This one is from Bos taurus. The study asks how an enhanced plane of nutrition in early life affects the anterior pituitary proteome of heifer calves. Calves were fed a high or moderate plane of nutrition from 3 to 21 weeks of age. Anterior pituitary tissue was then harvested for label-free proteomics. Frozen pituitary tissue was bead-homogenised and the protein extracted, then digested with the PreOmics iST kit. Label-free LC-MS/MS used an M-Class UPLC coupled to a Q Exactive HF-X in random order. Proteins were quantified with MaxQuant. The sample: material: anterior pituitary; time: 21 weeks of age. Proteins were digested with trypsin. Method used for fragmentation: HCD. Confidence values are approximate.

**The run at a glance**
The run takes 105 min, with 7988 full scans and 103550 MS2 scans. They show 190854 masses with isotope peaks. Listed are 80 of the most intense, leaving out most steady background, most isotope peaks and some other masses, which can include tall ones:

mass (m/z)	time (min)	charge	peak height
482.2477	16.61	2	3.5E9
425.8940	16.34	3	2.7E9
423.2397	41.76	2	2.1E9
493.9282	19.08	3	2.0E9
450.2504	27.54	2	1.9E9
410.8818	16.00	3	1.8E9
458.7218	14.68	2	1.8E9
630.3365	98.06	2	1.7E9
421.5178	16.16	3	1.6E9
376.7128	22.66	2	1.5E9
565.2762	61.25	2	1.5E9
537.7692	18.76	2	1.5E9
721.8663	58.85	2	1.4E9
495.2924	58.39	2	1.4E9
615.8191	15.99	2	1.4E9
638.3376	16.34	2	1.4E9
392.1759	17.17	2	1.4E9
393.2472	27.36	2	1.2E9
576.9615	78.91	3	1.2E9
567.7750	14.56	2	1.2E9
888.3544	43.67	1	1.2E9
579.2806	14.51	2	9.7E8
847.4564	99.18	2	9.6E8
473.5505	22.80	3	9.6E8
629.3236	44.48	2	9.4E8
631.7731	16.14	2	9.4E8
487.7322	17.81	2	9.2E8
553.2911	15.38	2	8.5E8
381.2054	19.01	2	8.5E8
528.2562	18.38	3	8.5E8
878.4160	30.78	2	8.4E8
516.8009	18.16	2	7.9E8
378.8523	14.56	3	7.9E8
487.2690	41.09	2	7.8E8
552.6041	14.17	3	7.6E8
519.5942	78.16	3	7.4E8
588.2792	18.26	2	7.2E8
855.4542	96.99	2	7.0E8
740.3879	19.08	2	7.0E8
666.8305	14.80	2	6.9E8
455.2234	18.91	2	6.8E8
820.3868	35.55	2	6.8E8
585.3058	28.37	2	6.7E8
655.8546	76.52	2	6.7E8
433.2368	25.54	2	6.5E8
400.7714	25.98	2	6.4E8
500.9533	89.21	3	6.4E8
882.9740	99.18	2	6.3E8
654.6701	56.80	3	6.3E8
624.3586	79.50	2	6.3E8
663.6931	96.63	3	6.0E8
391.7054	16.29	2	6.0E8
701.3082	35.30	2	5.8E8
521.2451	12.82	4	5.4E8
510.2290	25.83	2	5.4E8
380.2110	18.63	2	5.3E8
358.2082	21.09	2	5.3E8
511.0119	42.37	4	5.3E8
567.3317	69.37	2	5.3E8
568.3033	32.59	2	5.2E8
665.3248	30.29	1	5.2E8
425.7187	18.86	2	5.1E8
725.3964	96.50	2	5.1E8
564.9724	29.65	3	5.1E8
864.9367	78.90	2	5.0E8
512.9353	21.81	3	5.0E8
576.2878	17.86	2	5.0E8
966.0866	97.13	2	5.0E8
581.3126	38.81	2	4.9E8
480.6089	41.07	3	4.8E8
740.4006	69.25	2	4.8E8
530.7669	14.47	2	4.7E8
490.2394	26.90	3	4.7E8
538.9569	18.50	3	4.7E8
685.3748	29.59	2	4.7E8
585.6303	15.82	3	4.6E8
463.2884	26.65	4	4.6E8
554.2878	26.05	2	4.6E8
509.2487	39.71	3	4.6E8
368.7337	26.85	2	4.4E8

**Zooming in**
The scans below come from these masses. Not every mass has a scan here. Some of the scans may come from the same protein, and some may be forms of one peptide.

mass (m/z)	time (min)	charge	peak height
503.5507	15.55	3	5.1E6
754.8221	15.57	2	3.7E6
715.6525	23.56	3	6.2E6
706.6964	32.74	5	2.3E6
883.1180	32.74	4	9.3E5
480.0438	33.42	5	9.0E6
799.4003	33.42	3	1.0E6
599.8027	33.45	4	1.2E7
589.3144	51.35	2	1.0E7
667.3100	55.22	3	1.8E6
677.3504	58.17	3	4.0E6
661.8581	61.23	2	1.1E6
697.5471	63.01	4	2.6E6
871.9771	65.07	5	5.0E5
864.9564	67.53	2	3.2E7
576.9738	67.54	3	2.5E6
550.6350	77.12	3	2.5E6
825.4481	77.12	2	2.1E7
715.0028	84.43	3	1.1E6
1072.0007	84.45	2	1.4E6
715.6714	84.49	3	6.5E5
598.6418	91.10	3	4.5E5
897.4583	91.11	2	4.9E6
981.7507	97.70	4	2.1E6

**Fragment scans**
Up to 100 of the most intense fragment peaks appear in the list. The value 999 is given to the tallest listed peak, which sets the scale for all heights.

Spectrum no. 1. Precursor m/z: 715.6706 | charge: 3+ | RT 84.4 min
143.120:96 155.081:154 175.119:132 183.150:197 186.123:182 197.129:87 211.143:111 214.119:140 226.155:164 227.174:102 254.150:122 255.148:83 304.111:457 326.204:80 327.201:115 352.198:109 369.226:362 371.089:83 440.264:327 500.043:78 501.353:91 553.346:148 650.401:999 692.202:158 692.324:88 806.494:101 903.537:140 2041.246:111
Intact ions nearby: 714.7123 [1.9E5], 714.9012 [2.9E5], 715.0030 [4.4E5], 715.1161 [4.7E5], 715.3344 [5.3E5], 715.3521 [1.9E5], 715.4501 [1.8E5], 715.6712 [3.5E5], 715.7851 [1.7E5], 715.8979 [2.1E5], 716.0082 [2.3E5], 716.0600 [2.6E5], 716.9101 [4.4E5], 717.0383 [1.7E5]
Call: YFSYDC(cam)AADFPGVPLAPPR isolated at M+2
Confidence: 0.90
Alternatives: none close
From: Laminin subunit beta-2 (LAMB2, E1BDK6)
Assignments:
155.081,int(PG)
175.119,y_1
183.150,int(PL-CO)
197.129,int(VP)
211.143,int(PL)
254.150,int(PGV)
255.148,y_2-NH3
352.198,y_3-NH3
369.226,y_3
440.264,y_4
553.346,y_5
650.401,y_6
806.494,y_8
903.537,y_9

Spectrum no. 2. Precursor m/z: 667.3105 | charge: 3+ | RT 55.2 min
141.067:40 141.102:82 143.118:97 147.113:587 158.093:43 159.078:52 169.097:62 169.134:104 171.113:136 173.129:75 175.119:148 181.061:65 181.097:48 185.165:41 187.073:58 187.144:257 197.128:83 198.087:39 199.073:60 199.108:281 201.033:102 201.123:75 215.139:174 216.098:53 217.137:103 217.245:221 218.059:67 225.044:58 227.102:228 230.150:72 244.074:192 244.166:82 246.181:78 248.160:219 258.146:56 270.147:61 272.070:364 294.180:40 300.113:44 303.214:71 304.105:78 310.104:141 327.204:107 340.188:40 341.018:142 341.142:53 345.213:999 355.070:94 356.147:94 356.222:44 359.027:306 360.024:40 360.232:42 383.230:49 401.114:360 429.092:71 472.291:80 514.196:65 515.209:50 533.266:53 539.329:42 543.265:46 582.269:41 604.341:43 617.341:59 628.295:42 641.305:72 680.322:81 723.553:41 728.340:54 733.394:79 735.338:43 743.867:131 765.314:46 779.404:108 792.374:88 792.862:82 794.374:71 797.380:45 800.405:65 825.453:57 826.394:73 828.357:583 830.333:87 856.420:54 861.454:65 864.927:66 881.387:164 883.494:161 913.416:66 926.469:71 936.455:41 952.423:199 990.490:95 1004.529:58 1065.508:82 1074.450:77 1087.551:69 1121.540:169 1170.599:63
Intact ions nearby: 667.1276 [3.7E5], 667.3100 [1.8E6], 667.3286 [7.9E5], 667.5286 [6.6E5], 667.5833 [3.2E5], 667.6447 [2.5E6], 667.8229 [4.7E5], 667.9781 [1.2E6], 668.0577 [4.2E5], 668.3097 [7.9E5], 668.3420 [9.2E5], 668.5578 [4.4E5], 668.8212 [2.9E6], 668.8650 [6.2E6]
Call: (pyro)-QC(cam)ELC(cam)RPFFYRDPTK
Confidence: 0.99
Alternatives: none close
From: Laminin subunit beta-2 (LAMB2, E1BDK6)
Assignments:
147.113,y_1
230.150,y_2-H2O
244.074,a_2
248.160,y_2
272.070,b_2
327.204,y_3-H2O
345.213,y_3
401.114,b_3
514.196,b_4
582.269,int(FYRD)
743.867,y_11(2+)
779.404,y_6
800.405,y_12(2+)
828.357,b_12(2+)
830.333,b_6
856.420,y_13-NH3(2+)
864.927,y_13(2+)
926.469,y_7
1074.450,b_8
1170.599,y_9

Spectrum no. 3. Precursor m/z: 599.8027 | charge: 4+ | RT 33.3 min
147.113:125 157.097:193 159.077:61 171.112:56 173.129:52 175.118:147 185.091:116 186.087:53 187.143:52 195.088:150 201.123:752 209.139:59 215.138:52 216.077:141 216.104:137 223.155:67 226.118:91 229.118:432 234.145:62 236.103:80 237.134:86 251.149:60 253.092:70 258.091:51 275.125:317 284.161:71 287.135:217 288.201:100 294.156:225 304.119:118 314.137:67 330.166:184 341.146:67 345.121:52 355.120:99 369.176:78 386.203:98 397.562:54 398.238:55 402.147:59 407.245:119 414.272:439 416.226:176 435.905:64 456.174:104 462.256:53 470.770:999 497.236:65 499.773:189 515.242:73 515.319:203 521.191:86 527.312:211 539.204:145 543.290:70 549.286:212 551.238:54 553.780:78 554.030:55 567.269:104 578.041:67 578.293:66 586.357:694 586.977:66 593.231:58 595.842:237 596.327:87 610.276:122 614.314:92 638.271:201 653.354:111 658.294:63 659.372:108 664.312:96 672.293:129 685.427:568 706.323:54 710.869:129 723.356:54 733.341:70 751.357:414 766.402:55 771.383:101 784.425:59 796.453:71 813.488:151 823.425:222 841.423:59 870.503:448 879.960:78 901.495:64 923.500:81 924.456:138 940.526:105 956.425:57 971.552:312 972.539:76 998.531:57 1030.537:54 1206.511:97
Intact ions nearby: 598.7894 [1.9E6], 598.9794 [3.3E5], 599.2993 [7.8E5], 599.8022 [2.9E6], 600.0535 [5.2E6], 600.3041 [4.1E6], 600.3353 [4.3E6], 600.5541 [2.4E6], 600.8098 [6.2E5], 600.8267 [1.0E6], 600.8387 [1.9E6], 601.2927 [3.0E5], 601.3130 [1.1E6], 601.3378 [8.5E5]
Call: SPC(cam)GHVLPQDDHIPGTLRPGSR
Confidence: 0.99
Alternatives: none close
From: Laminin subunit beta-2 (LAMB2, E1BDK6)
Assignments:
157.097,a_2
175.118,y_1
185.091,b_2
294.156,int(GHV)
341.146,int(PQD)
345.121,b_3
355.120,int(C(cam)GH)
397.562,y_11(3+)
402.147,b_4
416.226,y_4
435.905,y_12(3+)
456.174,int(PQDD)
462.256,y_9-NH3(2+)
470.770,y_9(2+)
521.191,b_5-H2O
527.312,y_10(2+)
539.204,b_5
549.286,y_15(3+)
551.238,int(PC(cam)GHV)
553.780,y_20(4+)
554.030,y_20(4+) 13C
578.041,y_21(4+)
578.293,y_21(4+) 13C
586.977,y_16(3+)
593.231,int(PQDDH)
595.842,y_11(2+)
610.276,a_6
638.271,b_6
653.354,y_12(2+)
672.293,b_12(2+)
710.869,y_13(2+)
723.356,a_7
733.341,b_7-H2O
751.357,b_7
823.425,y_15(2+)
879.960,y_16(2+)
923.500,y_9-NH3
940.526,y_9
1206.511,b_11
Further peaks fit a co-eluting peptide: DLTGQVATPAVK (2+), giving y_1 147.113, b_2 229.118, b_3 330.166, y_4 414.272, b_5 515.242, y_5 515.319, y_6 586.357, b_6 614.314, y_7 685.427, y_8 813.488, y_9 870.503, y_10 971.552

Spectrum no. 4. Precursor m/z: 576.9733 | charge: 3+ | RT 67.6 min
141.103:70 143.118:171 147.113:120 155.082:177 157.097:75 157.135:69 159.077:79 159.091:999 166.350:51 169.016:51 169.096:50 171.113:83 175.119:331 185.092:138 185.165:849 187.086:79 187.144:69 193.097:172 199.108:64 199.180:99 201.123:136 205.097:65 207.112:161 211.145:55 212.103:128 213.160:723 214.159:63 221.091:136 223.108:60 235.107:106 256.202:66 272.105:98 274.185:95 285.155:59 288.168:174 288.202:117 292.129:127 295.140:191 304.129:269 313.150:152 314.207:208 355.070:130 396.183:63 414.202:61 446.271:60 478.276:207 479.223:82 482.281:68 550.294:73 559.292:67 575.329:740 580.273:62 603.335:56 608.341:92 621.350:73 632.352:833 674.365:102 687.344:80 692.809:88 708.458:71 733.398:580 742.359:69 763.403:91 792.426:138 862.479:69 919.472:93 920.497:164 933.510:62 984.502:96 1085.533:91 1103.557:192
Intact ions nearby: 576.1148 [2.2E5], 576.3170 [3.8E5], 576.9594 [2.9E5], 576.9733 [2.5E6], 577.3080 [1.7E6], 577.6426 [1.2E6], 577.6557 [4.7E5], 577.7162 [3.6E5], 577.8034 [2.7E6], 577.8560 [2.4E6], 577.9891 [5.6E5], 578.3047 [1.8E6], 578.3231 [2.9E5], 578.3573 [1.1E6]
Call: LVTPGGTPSWTGPGFVR
Confidence: 0.99
Alternatives: none close
From: Laminin subunit beta-2 (LAMB2, E1BDK6)
Assignments:
155.082,int(PG)
157.097,int(PS-CO)
159.077,int(GT)
159.091,imm W
171.113,int(TP-CO)
175.119,y_1
185.092,int(PS)
185.165,a_2
199.108,int(TP)
201.123,int(VT)
205.097,int(GF)
212.103,int(PGG)
213.160,b_2
274.185,y_2
288.168,y_5(2+)
313.150,int(TPGG)
314.207,b_3
478.276,y_4
575.329,y_5
608.341,b_7-H2O
632.352,y_6
733.398,y_7
792.426,b_9-H2O
919.472,y_8
1103.557,y_10

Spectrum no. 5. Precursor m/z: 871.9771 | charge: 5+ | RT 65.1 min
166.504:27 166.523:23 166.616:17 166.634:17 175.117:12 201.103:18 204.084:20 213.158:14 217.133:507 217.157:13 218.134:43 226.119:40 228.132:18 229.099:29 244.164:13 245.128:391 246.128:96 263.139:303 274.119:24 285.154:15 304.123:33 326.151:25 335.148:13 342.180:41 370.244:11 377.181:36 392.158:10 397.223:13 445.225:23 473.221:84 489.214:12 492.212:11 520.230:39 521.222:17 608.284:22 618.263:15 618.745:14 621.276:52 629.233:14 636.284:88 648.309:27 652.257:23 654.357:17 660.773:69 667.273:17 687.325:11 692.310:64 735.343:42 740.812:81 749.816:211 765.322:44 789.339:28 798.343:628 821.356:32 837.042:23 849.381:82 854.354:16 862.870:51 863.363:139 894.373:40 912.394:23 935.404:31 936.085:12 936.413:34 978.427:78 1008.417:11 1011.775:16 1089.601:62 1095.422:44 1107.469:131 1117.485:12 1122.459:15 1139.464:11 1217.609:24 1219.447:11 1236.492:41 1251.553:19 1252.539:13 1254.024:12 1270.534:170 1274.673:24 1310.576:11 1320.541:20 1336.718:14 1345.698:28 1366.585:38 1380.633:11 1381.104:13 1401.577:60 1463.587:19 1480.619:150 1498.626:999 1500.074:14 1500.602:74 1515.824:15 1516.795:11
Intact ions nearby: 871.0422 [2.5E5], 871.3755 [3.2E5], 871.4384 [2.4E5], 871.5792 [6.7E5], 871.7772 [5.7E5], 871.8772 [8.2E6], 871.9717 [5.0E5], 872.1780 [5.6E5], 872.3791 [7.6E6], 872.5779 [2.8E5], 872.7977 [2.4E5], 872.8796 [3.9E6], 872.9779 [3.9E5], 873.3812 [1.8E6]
Call: C(cam)LPGHWGLSHDLLGC(cam)RPC(cam)DC(cam)DIGGALDPQC(cam)NEATGQC(cam)R isolated at M+3
Confidence: 0.90
Alternatives: none close
From: Laminin subunit beta-2 (LAMB2, E1BDK6)
Assignments:
175.117,y_1
246.128,a_2
274.119,b_2
335.148,y_2
520.230,y_4
621.276,y_5
652.257,y_11-NH3(2+)
660.773,y_11(2+)
687.325,b_12(2+)
692.310,y_6
821.356,y_7
935.404,y_8
936.413,y_8 13C
1011.775,b_27(3+)
1095.422,y_9
1254.024,b_21(2+)
1310.576,b_22(2+)
1320.541,y_11

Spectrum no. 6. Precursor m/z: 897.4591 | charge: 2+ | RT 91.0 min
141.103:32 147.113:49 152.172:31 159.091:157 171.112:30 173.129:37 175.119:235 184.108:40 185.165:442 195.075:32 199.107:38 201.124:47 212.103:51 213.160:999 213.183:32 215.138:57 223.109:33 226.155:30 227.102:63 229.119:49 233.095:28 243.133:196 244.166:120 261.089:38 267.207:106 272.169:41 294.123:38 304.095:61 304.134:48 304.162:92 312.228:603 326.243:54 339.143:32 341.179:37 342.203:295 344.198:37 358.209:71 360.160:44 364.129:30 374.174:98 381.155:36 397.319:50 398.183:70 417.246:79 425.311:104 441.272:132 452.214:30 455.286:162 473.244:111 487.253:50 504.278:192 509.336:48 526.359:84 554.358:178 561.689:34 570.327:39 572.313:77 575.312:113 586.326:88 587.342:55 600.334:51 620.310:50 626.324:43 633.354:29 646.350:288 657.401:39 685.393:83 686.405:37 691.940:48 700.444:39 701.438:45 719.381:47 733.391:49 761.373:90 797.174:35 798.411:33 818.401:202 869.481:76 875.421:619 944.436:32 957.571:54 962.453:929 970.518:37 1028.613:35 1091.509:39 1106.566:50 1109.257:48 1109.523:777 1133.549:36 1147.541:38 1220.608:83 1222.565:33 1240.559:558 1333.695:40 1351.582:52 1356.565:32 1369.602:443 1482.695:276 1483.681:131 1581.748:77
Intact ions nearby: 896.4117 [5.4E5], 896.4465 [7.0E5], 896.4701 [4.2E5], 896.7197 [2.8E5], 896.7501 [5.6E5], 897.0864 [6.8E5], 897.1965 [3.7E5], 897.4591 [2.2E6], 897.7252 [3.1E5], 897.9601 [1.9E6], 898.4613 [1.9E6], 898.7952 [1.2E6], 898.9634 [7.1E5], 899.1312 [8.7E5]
Call: VLVLEMFSGGDAASLER
Confidence: 0.99
Alternatives: none close
From: Laminin subunit beta-2 (LAMB2, E1BDK6)
Assignments:
173.129,int(SL-CO)
175.119,y_1
185.165,a_2
201.124,int(SL)
213.160,b_2
215.138,int(LE-CO)
233.095,int(EM-CO)
243.133,int(LE)
261.089,int(EM)
304.162,y_2
312.228,b_3
326.243,int(LVL)
342.203,int(VLE)
374.174,int(LEM)
397.319,a_4
417.246,y_3
425.311,b_4
455.286,int(LVLE)
473.244,int(VLEM)
487.253,y_4-NH3
504.278,y_4
526.359,a_5
554.358,b_5
575.312,y_5
646.350,y_6
657.401,a_6
685.393,b_6
761.373,y_7
818.401,y_8
875.421,y_9
944.436,y_10-H2O
962.453,y_10
1091.509,y_11-H2O
1109.523,y_11
1222.565,y_12-H2O
1240.559,y_12
1351.582,y_13-H2O
1369.602,y_13
1482.695,y_14
1581.748,y_15

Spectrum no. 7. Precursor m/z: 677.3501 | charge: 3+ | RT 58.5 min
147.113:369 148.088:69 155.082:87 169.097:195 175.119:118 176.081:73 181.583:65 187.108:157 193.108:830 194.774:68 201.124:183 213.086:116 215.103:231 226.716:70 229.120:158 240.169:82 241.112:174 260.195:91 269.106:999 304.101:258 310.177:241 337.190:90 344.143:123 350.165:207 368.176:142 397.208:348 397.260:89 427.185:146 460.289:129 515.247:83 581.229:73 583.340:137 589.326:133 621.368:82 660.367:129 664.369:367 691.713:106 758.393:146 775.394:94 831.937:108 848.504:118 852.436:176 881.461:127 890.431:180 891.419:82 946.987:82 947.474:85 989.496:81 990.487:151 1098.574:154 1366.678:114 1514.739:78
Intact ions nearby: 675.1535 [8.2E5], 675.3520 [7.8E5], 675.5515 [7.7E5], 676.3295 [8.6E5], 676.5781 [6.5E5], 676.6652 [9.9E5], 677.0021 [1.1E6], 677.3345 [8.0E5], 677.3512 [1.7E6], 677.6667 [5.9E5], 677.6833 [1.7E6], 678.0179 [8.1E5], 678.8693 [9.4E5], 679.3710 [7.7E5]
Call: HMVFPRPVC(cam)LEPGISYK
Confidence: 0.99
Alternatives: none close
From: Laminin subunit beta-2 (LAMB2, E1BDK6)
Assignments:
147.113,y_1
155.082,int(PG)
201.124,int(IS)
241.112,a_2
269.106,b_2
310.177,y_2
350.165,b_3-H2O
368.176,b_3
397.208,y_3
515.247,b_4
664.369,y_6
758.393,y_13(2+)
775.394,y_7-H2O
831.937,y_14(2+)
852.436,b_15-NH3(2+)
881.461,y_15(2+)
946.987,y_16(2+)
947.474,b_8-NH3
1366.678,b_11

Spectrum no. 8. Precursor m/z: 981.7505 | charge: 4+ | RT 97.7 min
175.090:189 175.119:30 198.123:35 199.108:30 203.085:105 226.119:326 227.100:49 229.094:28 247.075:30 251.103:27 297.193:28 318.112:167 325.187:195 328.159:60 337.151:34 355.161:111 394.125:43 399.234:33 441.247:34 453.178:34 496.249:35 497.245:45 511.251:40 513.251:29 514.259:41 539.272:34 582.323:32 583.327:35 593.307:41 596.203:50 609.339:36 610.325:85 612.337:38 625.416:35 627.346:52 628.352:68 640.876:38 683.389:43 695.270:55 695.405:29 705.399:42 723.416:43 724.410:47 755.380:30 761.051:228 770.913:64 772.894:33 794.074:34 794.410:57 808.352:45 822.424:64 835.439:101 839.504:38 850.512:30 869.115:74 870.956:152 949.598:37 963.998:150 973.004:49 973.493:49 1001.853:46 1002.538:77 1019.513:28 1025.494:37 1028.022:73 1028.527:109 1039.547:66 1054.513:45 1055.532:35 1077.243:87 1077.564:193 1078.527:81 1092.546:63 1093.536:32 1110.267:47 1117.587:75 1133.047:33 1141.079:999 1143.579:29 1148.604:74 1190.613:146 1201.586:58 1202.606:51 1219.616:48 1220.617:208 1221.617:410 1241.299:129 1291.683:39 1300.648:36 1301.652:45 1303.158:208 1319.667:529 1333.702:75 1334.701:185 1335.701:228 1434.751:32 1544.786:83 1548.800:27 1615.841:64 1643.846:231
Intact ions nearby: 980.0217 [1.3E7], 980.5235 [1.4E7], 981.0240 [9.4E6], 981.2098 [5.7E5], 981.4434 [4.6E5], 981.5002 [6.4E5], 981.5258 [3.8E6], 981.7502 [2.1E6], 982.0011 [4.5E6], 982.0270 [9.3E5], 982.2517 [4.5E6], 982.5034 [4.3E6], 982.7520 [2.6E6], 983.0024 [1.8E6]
Call: AMDYDVLLRLEPQVPEQWAEMELTVQRPGPVSAR
Confidence: 0.99
Alternatives: none close
From: Laminin subunit beta-2 (LAMB2, E1BDK6)
Assignments:
175.090,a_2
175.119,y_1
198.123,int(PQ-CO)
203.085,b_2
226.119,int(PQ)
247.075,int(MD)
318.112,b_3
325.187,int(PQV)
337.151,int(EPQ-H2O)
355.161,int(EPQ)
394.125,int(DYD)
399.234,int(RLE)
539.272,b_9(2+)
596.203,b_5
640.876,y_12(2+)
683.389,y_7
695.270,b_6
705.399,y_13(2+)
761.051,y_20(3+)
770.913,y_14(2+)
772.894,b_13(2+)
794.074,y_21(3+)
794.410,y_21(3+) 13C
808.352,b_7
822.424,b_14(2+)
835.439,y_15(2+)
869.115,y_23(3+)
870.956,b_15(2+)
963.998,y_17(2+)
1001.853,y_26(3+)
1019.513,y_18-NH3(2+)
1028.022,y_18(2+)
1028.527,y_18(2+) 13C
1039.547,y_27(3+)
1077.243,y_28(3+)
1092.546,b_18(2+)
1110.267,y_29(3+)
1141.079,y_20(2+)
1148.604,y_30(3+)
1190.613,b_10
1241.299,y_32(3+)
1301.652,b_11-H2O
1303.158,y_23(2+)
1319.667,b_11
1544.786,b_13
1615.841,a_14
1643.846,b_14

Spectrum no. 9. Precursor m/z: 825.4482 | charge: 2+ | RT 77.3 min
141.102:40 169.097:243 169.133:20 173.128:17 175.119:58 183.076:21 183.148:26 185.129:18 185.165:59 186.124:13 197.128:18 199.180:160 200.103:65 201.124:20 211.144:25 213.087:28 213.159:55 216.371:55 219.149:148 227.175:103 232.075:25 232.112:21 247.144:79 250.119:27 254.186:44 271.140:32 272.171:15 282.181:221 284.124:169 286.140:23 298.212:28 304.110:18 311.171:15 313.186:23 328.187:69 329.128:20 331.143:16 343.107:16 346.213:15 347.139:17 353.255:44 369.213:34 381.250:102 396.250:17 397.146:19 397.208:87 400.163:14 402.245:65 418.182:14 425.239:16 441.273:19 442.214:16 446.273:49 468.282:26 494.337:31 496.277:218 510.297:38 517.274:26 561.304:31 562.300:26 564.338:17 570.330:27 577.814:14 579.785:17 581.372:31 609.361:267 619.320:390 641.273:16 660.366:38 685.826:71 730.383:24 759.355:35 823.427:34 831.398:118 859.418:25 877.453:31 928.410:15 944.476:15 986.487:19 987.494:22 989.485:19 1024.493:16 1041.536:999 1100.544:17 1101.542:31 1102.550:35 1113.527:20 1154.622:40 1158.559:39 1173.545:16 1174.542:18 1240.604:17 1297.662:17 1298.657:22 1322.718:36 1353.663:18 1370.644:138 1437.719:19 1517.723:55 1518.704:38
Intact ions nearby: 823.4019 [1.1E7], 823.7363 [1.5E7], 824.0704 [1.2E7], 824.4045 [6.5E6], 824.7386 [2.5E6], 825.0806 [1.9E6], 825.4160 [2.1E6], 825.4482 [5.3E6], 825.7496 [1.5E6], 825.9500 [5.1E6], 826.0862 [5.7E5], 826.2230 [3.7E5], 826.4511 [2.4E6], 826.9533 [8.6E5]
Call: VLDPAIPIPDPYSPR
Confidence: 0.99
Alternatives: none close
From: Laminin subunit beta-2 (LAMB2, E1BDK6)
Assignments:
141.102,int(PA-CO)
169.097,int(PA)
175.119,y_1
183.148,int(IP-CO)
185.129,int(AI)
185.165,a_2
211.144,int(IP)
213.087,int(DP)
213.159,b_2
272.171,y_2
282.181,int(PAI)
284.124,int(DPA)
328.187,b_3
397.208,int(LDPA)
425.239,b_4
468.282,a_5
496.277,b_5
577.814,y_10(2+)
609.361,b_6
619.320,y_5
831.398,y_7
944.476,y_8
1041.536,y_9
1154.622,y_10
1322.718,y_12

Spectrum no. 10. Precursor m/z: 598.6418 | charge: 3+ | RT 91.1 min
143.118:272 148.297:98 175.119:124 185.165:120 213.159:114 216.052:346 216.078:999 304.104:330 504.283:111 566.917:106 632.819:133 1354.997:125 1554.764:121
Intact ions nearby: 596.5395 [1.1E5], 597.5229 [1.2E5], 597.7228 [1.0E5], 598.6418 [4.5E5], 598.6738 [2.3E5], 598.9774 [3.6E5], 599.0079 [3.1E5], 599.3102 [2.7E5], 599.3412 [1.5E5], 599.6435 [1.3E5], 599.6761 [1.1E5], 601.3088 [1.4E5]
Same neutral mass as scan 6, in a different charge state and at about the same time. The peaks in common include that scan's b_2, y_1 and y_4.
Call: VLVLEMFSGGDAASLER
Confidence: 0.60
Alternatives: none close
From: Laminin subunit beta-2 (LAMB2, E1BDK6), if the peptide is right
Assignments:
175.119,y_1
185.165,a_2
213.159,b_2
504.283,y_4

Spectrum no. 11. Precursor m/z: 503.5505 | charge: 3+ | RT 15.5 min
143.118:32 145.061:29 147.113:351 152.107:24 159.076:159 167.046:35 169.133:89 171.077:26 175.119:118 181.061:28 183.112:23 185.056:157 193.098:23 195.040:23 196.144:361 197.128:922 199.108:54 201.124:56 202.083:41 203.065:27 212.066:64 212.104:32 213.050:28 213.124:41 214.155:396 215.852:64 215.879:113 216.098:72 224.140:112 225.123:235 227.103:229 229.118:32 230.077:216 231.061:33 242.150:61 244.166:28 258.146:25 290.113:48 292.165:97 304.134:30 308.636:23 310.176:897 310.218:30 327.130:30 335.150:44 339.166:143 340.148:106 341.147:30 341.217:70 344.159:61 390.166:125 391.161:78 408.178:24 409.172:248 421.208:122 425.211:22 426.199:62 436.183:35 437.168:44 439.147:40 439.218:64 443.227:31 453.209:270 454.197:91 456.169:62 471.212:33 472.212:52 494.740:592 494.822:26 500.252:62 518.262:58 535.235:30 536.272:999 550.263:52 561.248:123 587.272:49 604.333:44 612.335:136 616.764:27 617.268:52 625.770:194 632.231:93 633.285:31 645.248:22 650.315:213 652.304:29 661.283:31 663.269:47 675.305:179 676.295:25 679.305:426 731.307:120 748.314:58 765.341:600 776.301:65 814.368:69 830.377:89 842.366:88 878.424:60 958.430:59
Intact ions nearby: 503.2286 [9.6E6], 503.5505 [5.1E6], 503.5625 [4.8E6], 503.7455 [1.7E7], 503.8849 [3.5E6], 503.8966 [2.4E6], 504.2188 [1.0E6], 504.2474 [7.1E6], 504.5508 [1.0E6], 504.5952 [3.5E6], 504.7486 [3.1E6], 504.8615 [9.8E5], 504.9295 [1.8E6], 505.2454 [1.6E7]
Call: DGYSQQVVC(cam)HC(cam)R
Confidence: 0.90
Alternatives: none close
From: Laminin subunit beta-2 (LAMB2, E1BDK6)
Assignments:
145.061,a_2
175.119,y_1
335.150,y_2
454.197,y_3-H2O
471.212,y_7-NH3(2+)
472.212,y_3
535.235,y_8-NH3(2+)
587.272,y_9(2+)
632.231,y_4
731.307,y_5
830.377,y_6
958.430,y_7
Further peaks fit a co-eluting peptide: QIDNPEYK (2+), giving y_1 147.113, b_2 242.150, y_2 310.176, y_3 439.218, y_4 536.272, y_5 650.315, y_6 765.341, y_7 878.424

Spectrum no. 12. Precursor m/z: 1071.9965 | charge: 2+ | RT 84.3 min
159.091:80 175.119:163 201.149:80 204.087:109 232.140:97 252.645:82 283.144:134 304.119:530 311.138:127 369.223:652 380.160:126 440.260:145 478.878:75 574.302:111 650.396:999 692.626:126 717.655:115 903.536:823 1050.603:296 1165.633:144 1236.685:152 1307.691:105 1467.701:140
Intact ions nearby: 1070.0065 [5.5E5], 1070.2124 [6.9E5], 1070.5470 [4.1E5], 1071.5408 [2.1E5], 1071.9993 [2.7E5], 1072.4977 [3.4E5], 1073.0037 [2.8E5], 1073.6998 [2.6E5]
Call: YFSYDC(cam)AADFPGVPLAPPR
Confidence: 0.99
Alternatives: none close
From: Laminin subunit beta-2 (LAMB2, E1BDK6)
Assignments:
175.119,y_1
283.144,a_2
311.138,b_2
369.223,y_3
380.160,b_3-H2O
440.260,y_4
650.396,y_6
903.536,y_9
1050.603,y_10
1165.633,y_11

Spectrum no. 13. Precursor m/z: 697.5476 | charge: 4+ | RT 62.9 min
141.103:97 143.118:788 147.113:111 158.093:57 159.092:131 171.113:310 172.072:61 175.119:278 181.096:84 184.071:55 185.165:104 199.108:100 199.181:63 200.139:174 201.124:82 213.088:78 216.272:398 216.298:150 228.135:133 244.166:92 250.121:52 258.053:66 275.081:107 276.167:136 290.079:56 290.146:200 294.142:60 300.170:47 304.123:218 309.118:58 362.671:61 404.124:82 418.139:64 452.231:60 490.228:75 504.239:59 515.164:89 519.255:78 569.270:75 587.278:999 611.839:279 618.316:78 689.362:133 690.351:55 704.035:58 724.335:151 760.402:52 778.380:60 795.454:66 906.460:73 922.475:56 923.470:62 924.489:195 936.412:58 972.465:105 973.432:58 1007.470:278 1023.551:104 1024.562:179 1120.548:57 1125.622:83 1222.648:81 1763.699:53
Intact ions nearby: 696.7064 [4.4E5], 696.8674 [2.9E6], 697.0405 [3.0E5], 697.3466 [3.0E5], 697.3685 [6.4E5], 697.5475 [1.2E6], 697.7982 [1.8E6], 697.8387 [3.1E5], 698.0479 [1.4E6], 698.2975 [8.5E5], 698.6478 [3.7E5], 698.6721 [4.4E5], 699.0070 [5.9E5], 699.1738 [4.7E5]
Call: GLNC(cam)EQC(cam)QDFYHDLPWHPAEDR
Confidence: 0.90
Alternatives: none close
From: Laminin subunit beta-2 (LAMB2, E1BDK6)
Assignments:
143.118,a_2
158.093,y_1-NH3
159.092,imm W
171.113,b_2
175.119,y_1
200.139,int(LN-CO)
228.135,int(LN)
275.081,int(NC(cam))
290.079,int(C(cam)E)
290.146,y_2
294.142,y_5(2+)
362.671,y_6(2+)
404.124,int(NC(cam)E)
418.139,int(C(cam)EQ)
490.228,y_4
504.239,y_8(2+)
569.270,y_5-H2O
587.278,y_5
724.335,y_6
1007.470,y_8
1120.548,y_9

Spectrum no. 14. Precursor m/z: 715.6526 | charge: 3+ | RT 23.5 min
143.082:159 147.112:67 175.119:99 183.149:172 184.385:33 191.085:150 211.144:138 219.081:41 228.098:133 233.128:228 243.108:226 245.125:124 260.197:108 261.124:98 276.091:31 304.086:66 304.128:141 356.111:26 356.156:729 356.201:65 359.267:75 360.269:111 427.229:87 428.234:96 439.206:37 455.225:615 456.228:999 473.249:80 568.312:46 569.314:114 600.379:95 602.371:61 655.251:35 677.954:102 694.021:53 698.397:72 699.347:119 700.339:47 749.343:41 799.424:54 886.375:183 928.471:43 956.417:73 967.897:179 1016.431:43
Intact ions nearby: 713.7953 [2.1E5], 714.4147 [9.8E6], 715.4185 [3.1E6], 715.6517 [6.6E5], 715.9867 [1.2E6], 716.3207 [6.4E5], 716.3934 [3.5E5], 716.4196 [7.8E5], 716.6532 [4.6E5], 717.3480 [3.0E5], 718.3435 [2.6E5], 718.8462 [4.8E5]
Call: LPYGGQC(cam)RPC(cam)PC(cam)PEGPGSR
Confidence: 0.90
Alternatives: none close
From: Laminin subunit beta-2 (LAMB2, E1BDK6)
Assignments:
175.119,y_1
183.149,a_2
211.144,b_2
243.108,int(GGQ)
245.125,y_2-NH3
356.201,b_3-H2O
456.228,y_5-NH3
473.249,y_5
677.954,y_18(3+)
699.347,y_7
886.375,y_16(2+)
956.417,y_9
967.897,y_17(2+)
1016.431,y_18(2+)

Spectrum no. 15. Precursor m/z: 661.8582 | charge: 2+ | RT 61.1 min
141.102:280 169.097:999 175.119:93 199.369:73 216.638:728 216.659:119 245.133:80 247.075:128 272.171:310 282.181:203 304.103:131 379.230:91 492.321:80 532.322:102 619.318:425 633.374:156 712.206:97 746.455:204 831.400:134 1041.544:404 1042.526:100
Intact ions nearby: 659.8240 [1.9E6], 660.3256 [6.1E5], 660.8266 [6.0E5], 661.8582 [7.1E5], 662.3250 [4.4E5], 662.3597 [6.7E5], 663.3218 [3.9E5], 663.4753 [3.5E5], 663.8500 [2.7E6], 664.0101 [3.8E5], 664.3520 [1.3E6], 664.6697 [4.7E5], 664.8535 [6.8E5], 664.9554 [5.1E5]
Against scan 9, the neutral mass is about 327.18 Da lighter. Recurring here: that scan's y_1, y_2, y_5, y_7 and y_9. Moved by the same mass: scan 9's b_5 to 169.097 (b_2 here), b_6 to 282.181 (b_3 here).
Call: PAIPIPDPYSPR
Confidence: 0.99
Alternatives: none close
From: Laminin subunit beta-2 (LAMB2, E1BDK6)
Assignments:
141.102,a_2
169.097,b_2
175.119,y_1
272.171,y_2
282.181,b_3
379.230,b_4
492.321,b_5
619.318,y_5
831.400,y_7
1041.544,y_9

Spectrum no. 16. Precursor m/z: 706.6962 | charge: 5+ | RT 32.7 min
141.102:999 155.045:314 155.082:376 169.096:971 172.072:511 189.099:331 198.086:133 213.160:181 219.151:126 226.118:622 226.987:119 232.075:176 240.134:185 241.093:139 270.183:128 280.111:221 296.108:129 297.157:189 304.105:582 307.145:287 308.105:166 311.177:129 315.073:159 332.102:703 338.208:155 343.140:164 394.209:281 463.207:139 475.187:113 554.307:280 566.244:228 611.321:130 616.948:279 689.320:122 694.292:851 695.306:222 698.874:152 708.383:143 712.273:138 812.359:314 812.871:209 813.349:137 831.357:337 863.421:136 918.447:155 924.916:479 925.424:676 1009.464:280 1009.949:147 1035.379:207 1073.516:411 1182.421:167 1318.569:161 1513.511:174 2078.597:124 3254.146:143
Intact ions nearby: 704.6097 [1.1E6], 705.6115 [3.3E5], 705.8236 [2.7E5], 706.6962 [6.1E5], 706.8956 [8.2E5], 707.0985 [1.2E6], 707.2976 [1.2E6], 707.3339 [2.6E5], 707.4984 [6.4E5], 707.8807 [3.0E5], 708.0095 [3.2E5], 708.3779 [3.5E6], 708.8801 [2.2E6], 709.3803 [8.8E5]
Call: GNC(cam)FC(cam)YGHASQC(cam)APAPGAPAHAEGMVHGAC(cam)VC(cam)K
Confidence: 0.90
Alternatives: none close
From: Laminin subunit beta-2 (LAMB2, E1BDK6)
Assignments:
155.045,b_2-NH3
172.072,b_2
226.118,int(APG)
240.134,int(APA)
297.157,int(APGA)
304.105,a_3
307.145,y_2
315.073,b_3-NH3
332.102,b_3
394.209,int(PAPGA)
566.244,y_4
616.948,y_18(3+)
694.292,y_6
812.359,y_15(2+)
831.357,y_7
924.916,y_18(2+)
925.424,y_18(2+) 13C
1318.569,y_12

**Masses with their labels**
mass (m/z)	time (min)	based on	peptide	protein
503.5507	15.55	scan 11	DGYSQQVVC(cam)HC(cam)R	LAMB2
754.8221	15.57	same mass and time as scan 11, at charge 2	DGYSQQVVC(cam)HC(cam)R	LAMB2
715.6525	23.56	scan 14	LPYGGQC(cam)RPC(cam)PC(cam)PEGPGSR	LAMB2
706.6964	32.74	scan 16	GNC(cam)FC(cam)YGHASQC(cam)APAPGAPAHAEGMVHGAC(cam)VC(cam)K	LAMB2
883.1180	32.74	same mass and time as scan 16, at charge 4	GNC(cam)FC(cam)YGHASQC(cam)APAPGAPAHAEGMVHGAC(cam)VC(cam)K	LAMB2
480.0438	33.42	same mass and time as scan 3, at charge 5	SPC(cam)GHVLPQDDHIPGTLRPGSR	LAMB2
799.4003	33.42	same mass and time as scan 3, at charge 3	SPC(cam)GHVLPQDDHIPGTLRPGSR	LAMB2
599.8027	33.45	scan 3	SPC(cam)GHVLPQDDHIPGTLRPGSR	LAMB2
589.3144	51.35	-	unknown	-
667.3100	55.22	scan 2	(pyro)-QC(cam)ELC(cam)RPFFYRDPTK	LAMB2
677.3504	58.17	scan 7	HMVFPRPVC(cam)LEPGISYK	LAMB2
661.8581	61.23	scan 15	PAIPIPDPYSPR	LAMB2
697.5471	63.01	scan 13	GLNC(cam)EQC(cam)QDFYHDLPWHPAEDR	LAMB2
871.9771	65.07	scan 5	C(cam)LPGHWGLSHDLLGC(cam)RPC(cam)DC(cam)DIGGALDPQC(cam)NEATGQC(cam)R isolated at M+3	LAMB2
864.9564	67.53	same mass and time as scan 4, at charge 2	LVTPGGTPSWTGPGFVR	LAMB2
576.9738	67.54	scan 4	LVTPGGTPSWTGPGFVR	LAMB2
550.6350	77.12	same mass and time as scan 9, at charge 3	VLDPAIPIPDPYSPR	LAMB2
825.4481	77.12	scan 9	VLDPAIPIPDPYSPR	LAMB2
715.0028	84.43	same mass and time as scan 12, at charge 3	YFSYDC(cam)AADFPGVPLAPPR	LAMB2
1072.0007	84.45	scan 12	YFSYDC(cam)AADFPGVPLAPPR	LAMB2
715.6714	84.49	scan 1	YFSYDC(cam)AADFPGVPLAPPR isolated at M+2	LAMB2
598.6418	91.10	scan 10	VLVLEMFSGGDAASLER (uncertain)	LAMB2, if the peptide is right
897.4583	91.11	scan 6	VLVLEMFSGGDAASLER	LAMB2
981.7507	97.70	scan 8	AMDYDVLLRLEPQVPEQWAEMELTVQRPGPVSAR	LAMB2

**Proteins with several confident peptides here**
- Scans 1, 2, 3, 4, 5, 6, 7, 8, 9, 11, 12, 13, 14, 15 and 16: 14 peptides of Laminin subunit beta-2 (LAMB2, E1BDK6). These scans cover residues 181-199, 225-239, 285-317, 322-343, 389-403, 509-546, 589-605, 622-694, 728-744, 922-940 and 950-961 of its 1802 residues. Scan 10 may belong here too.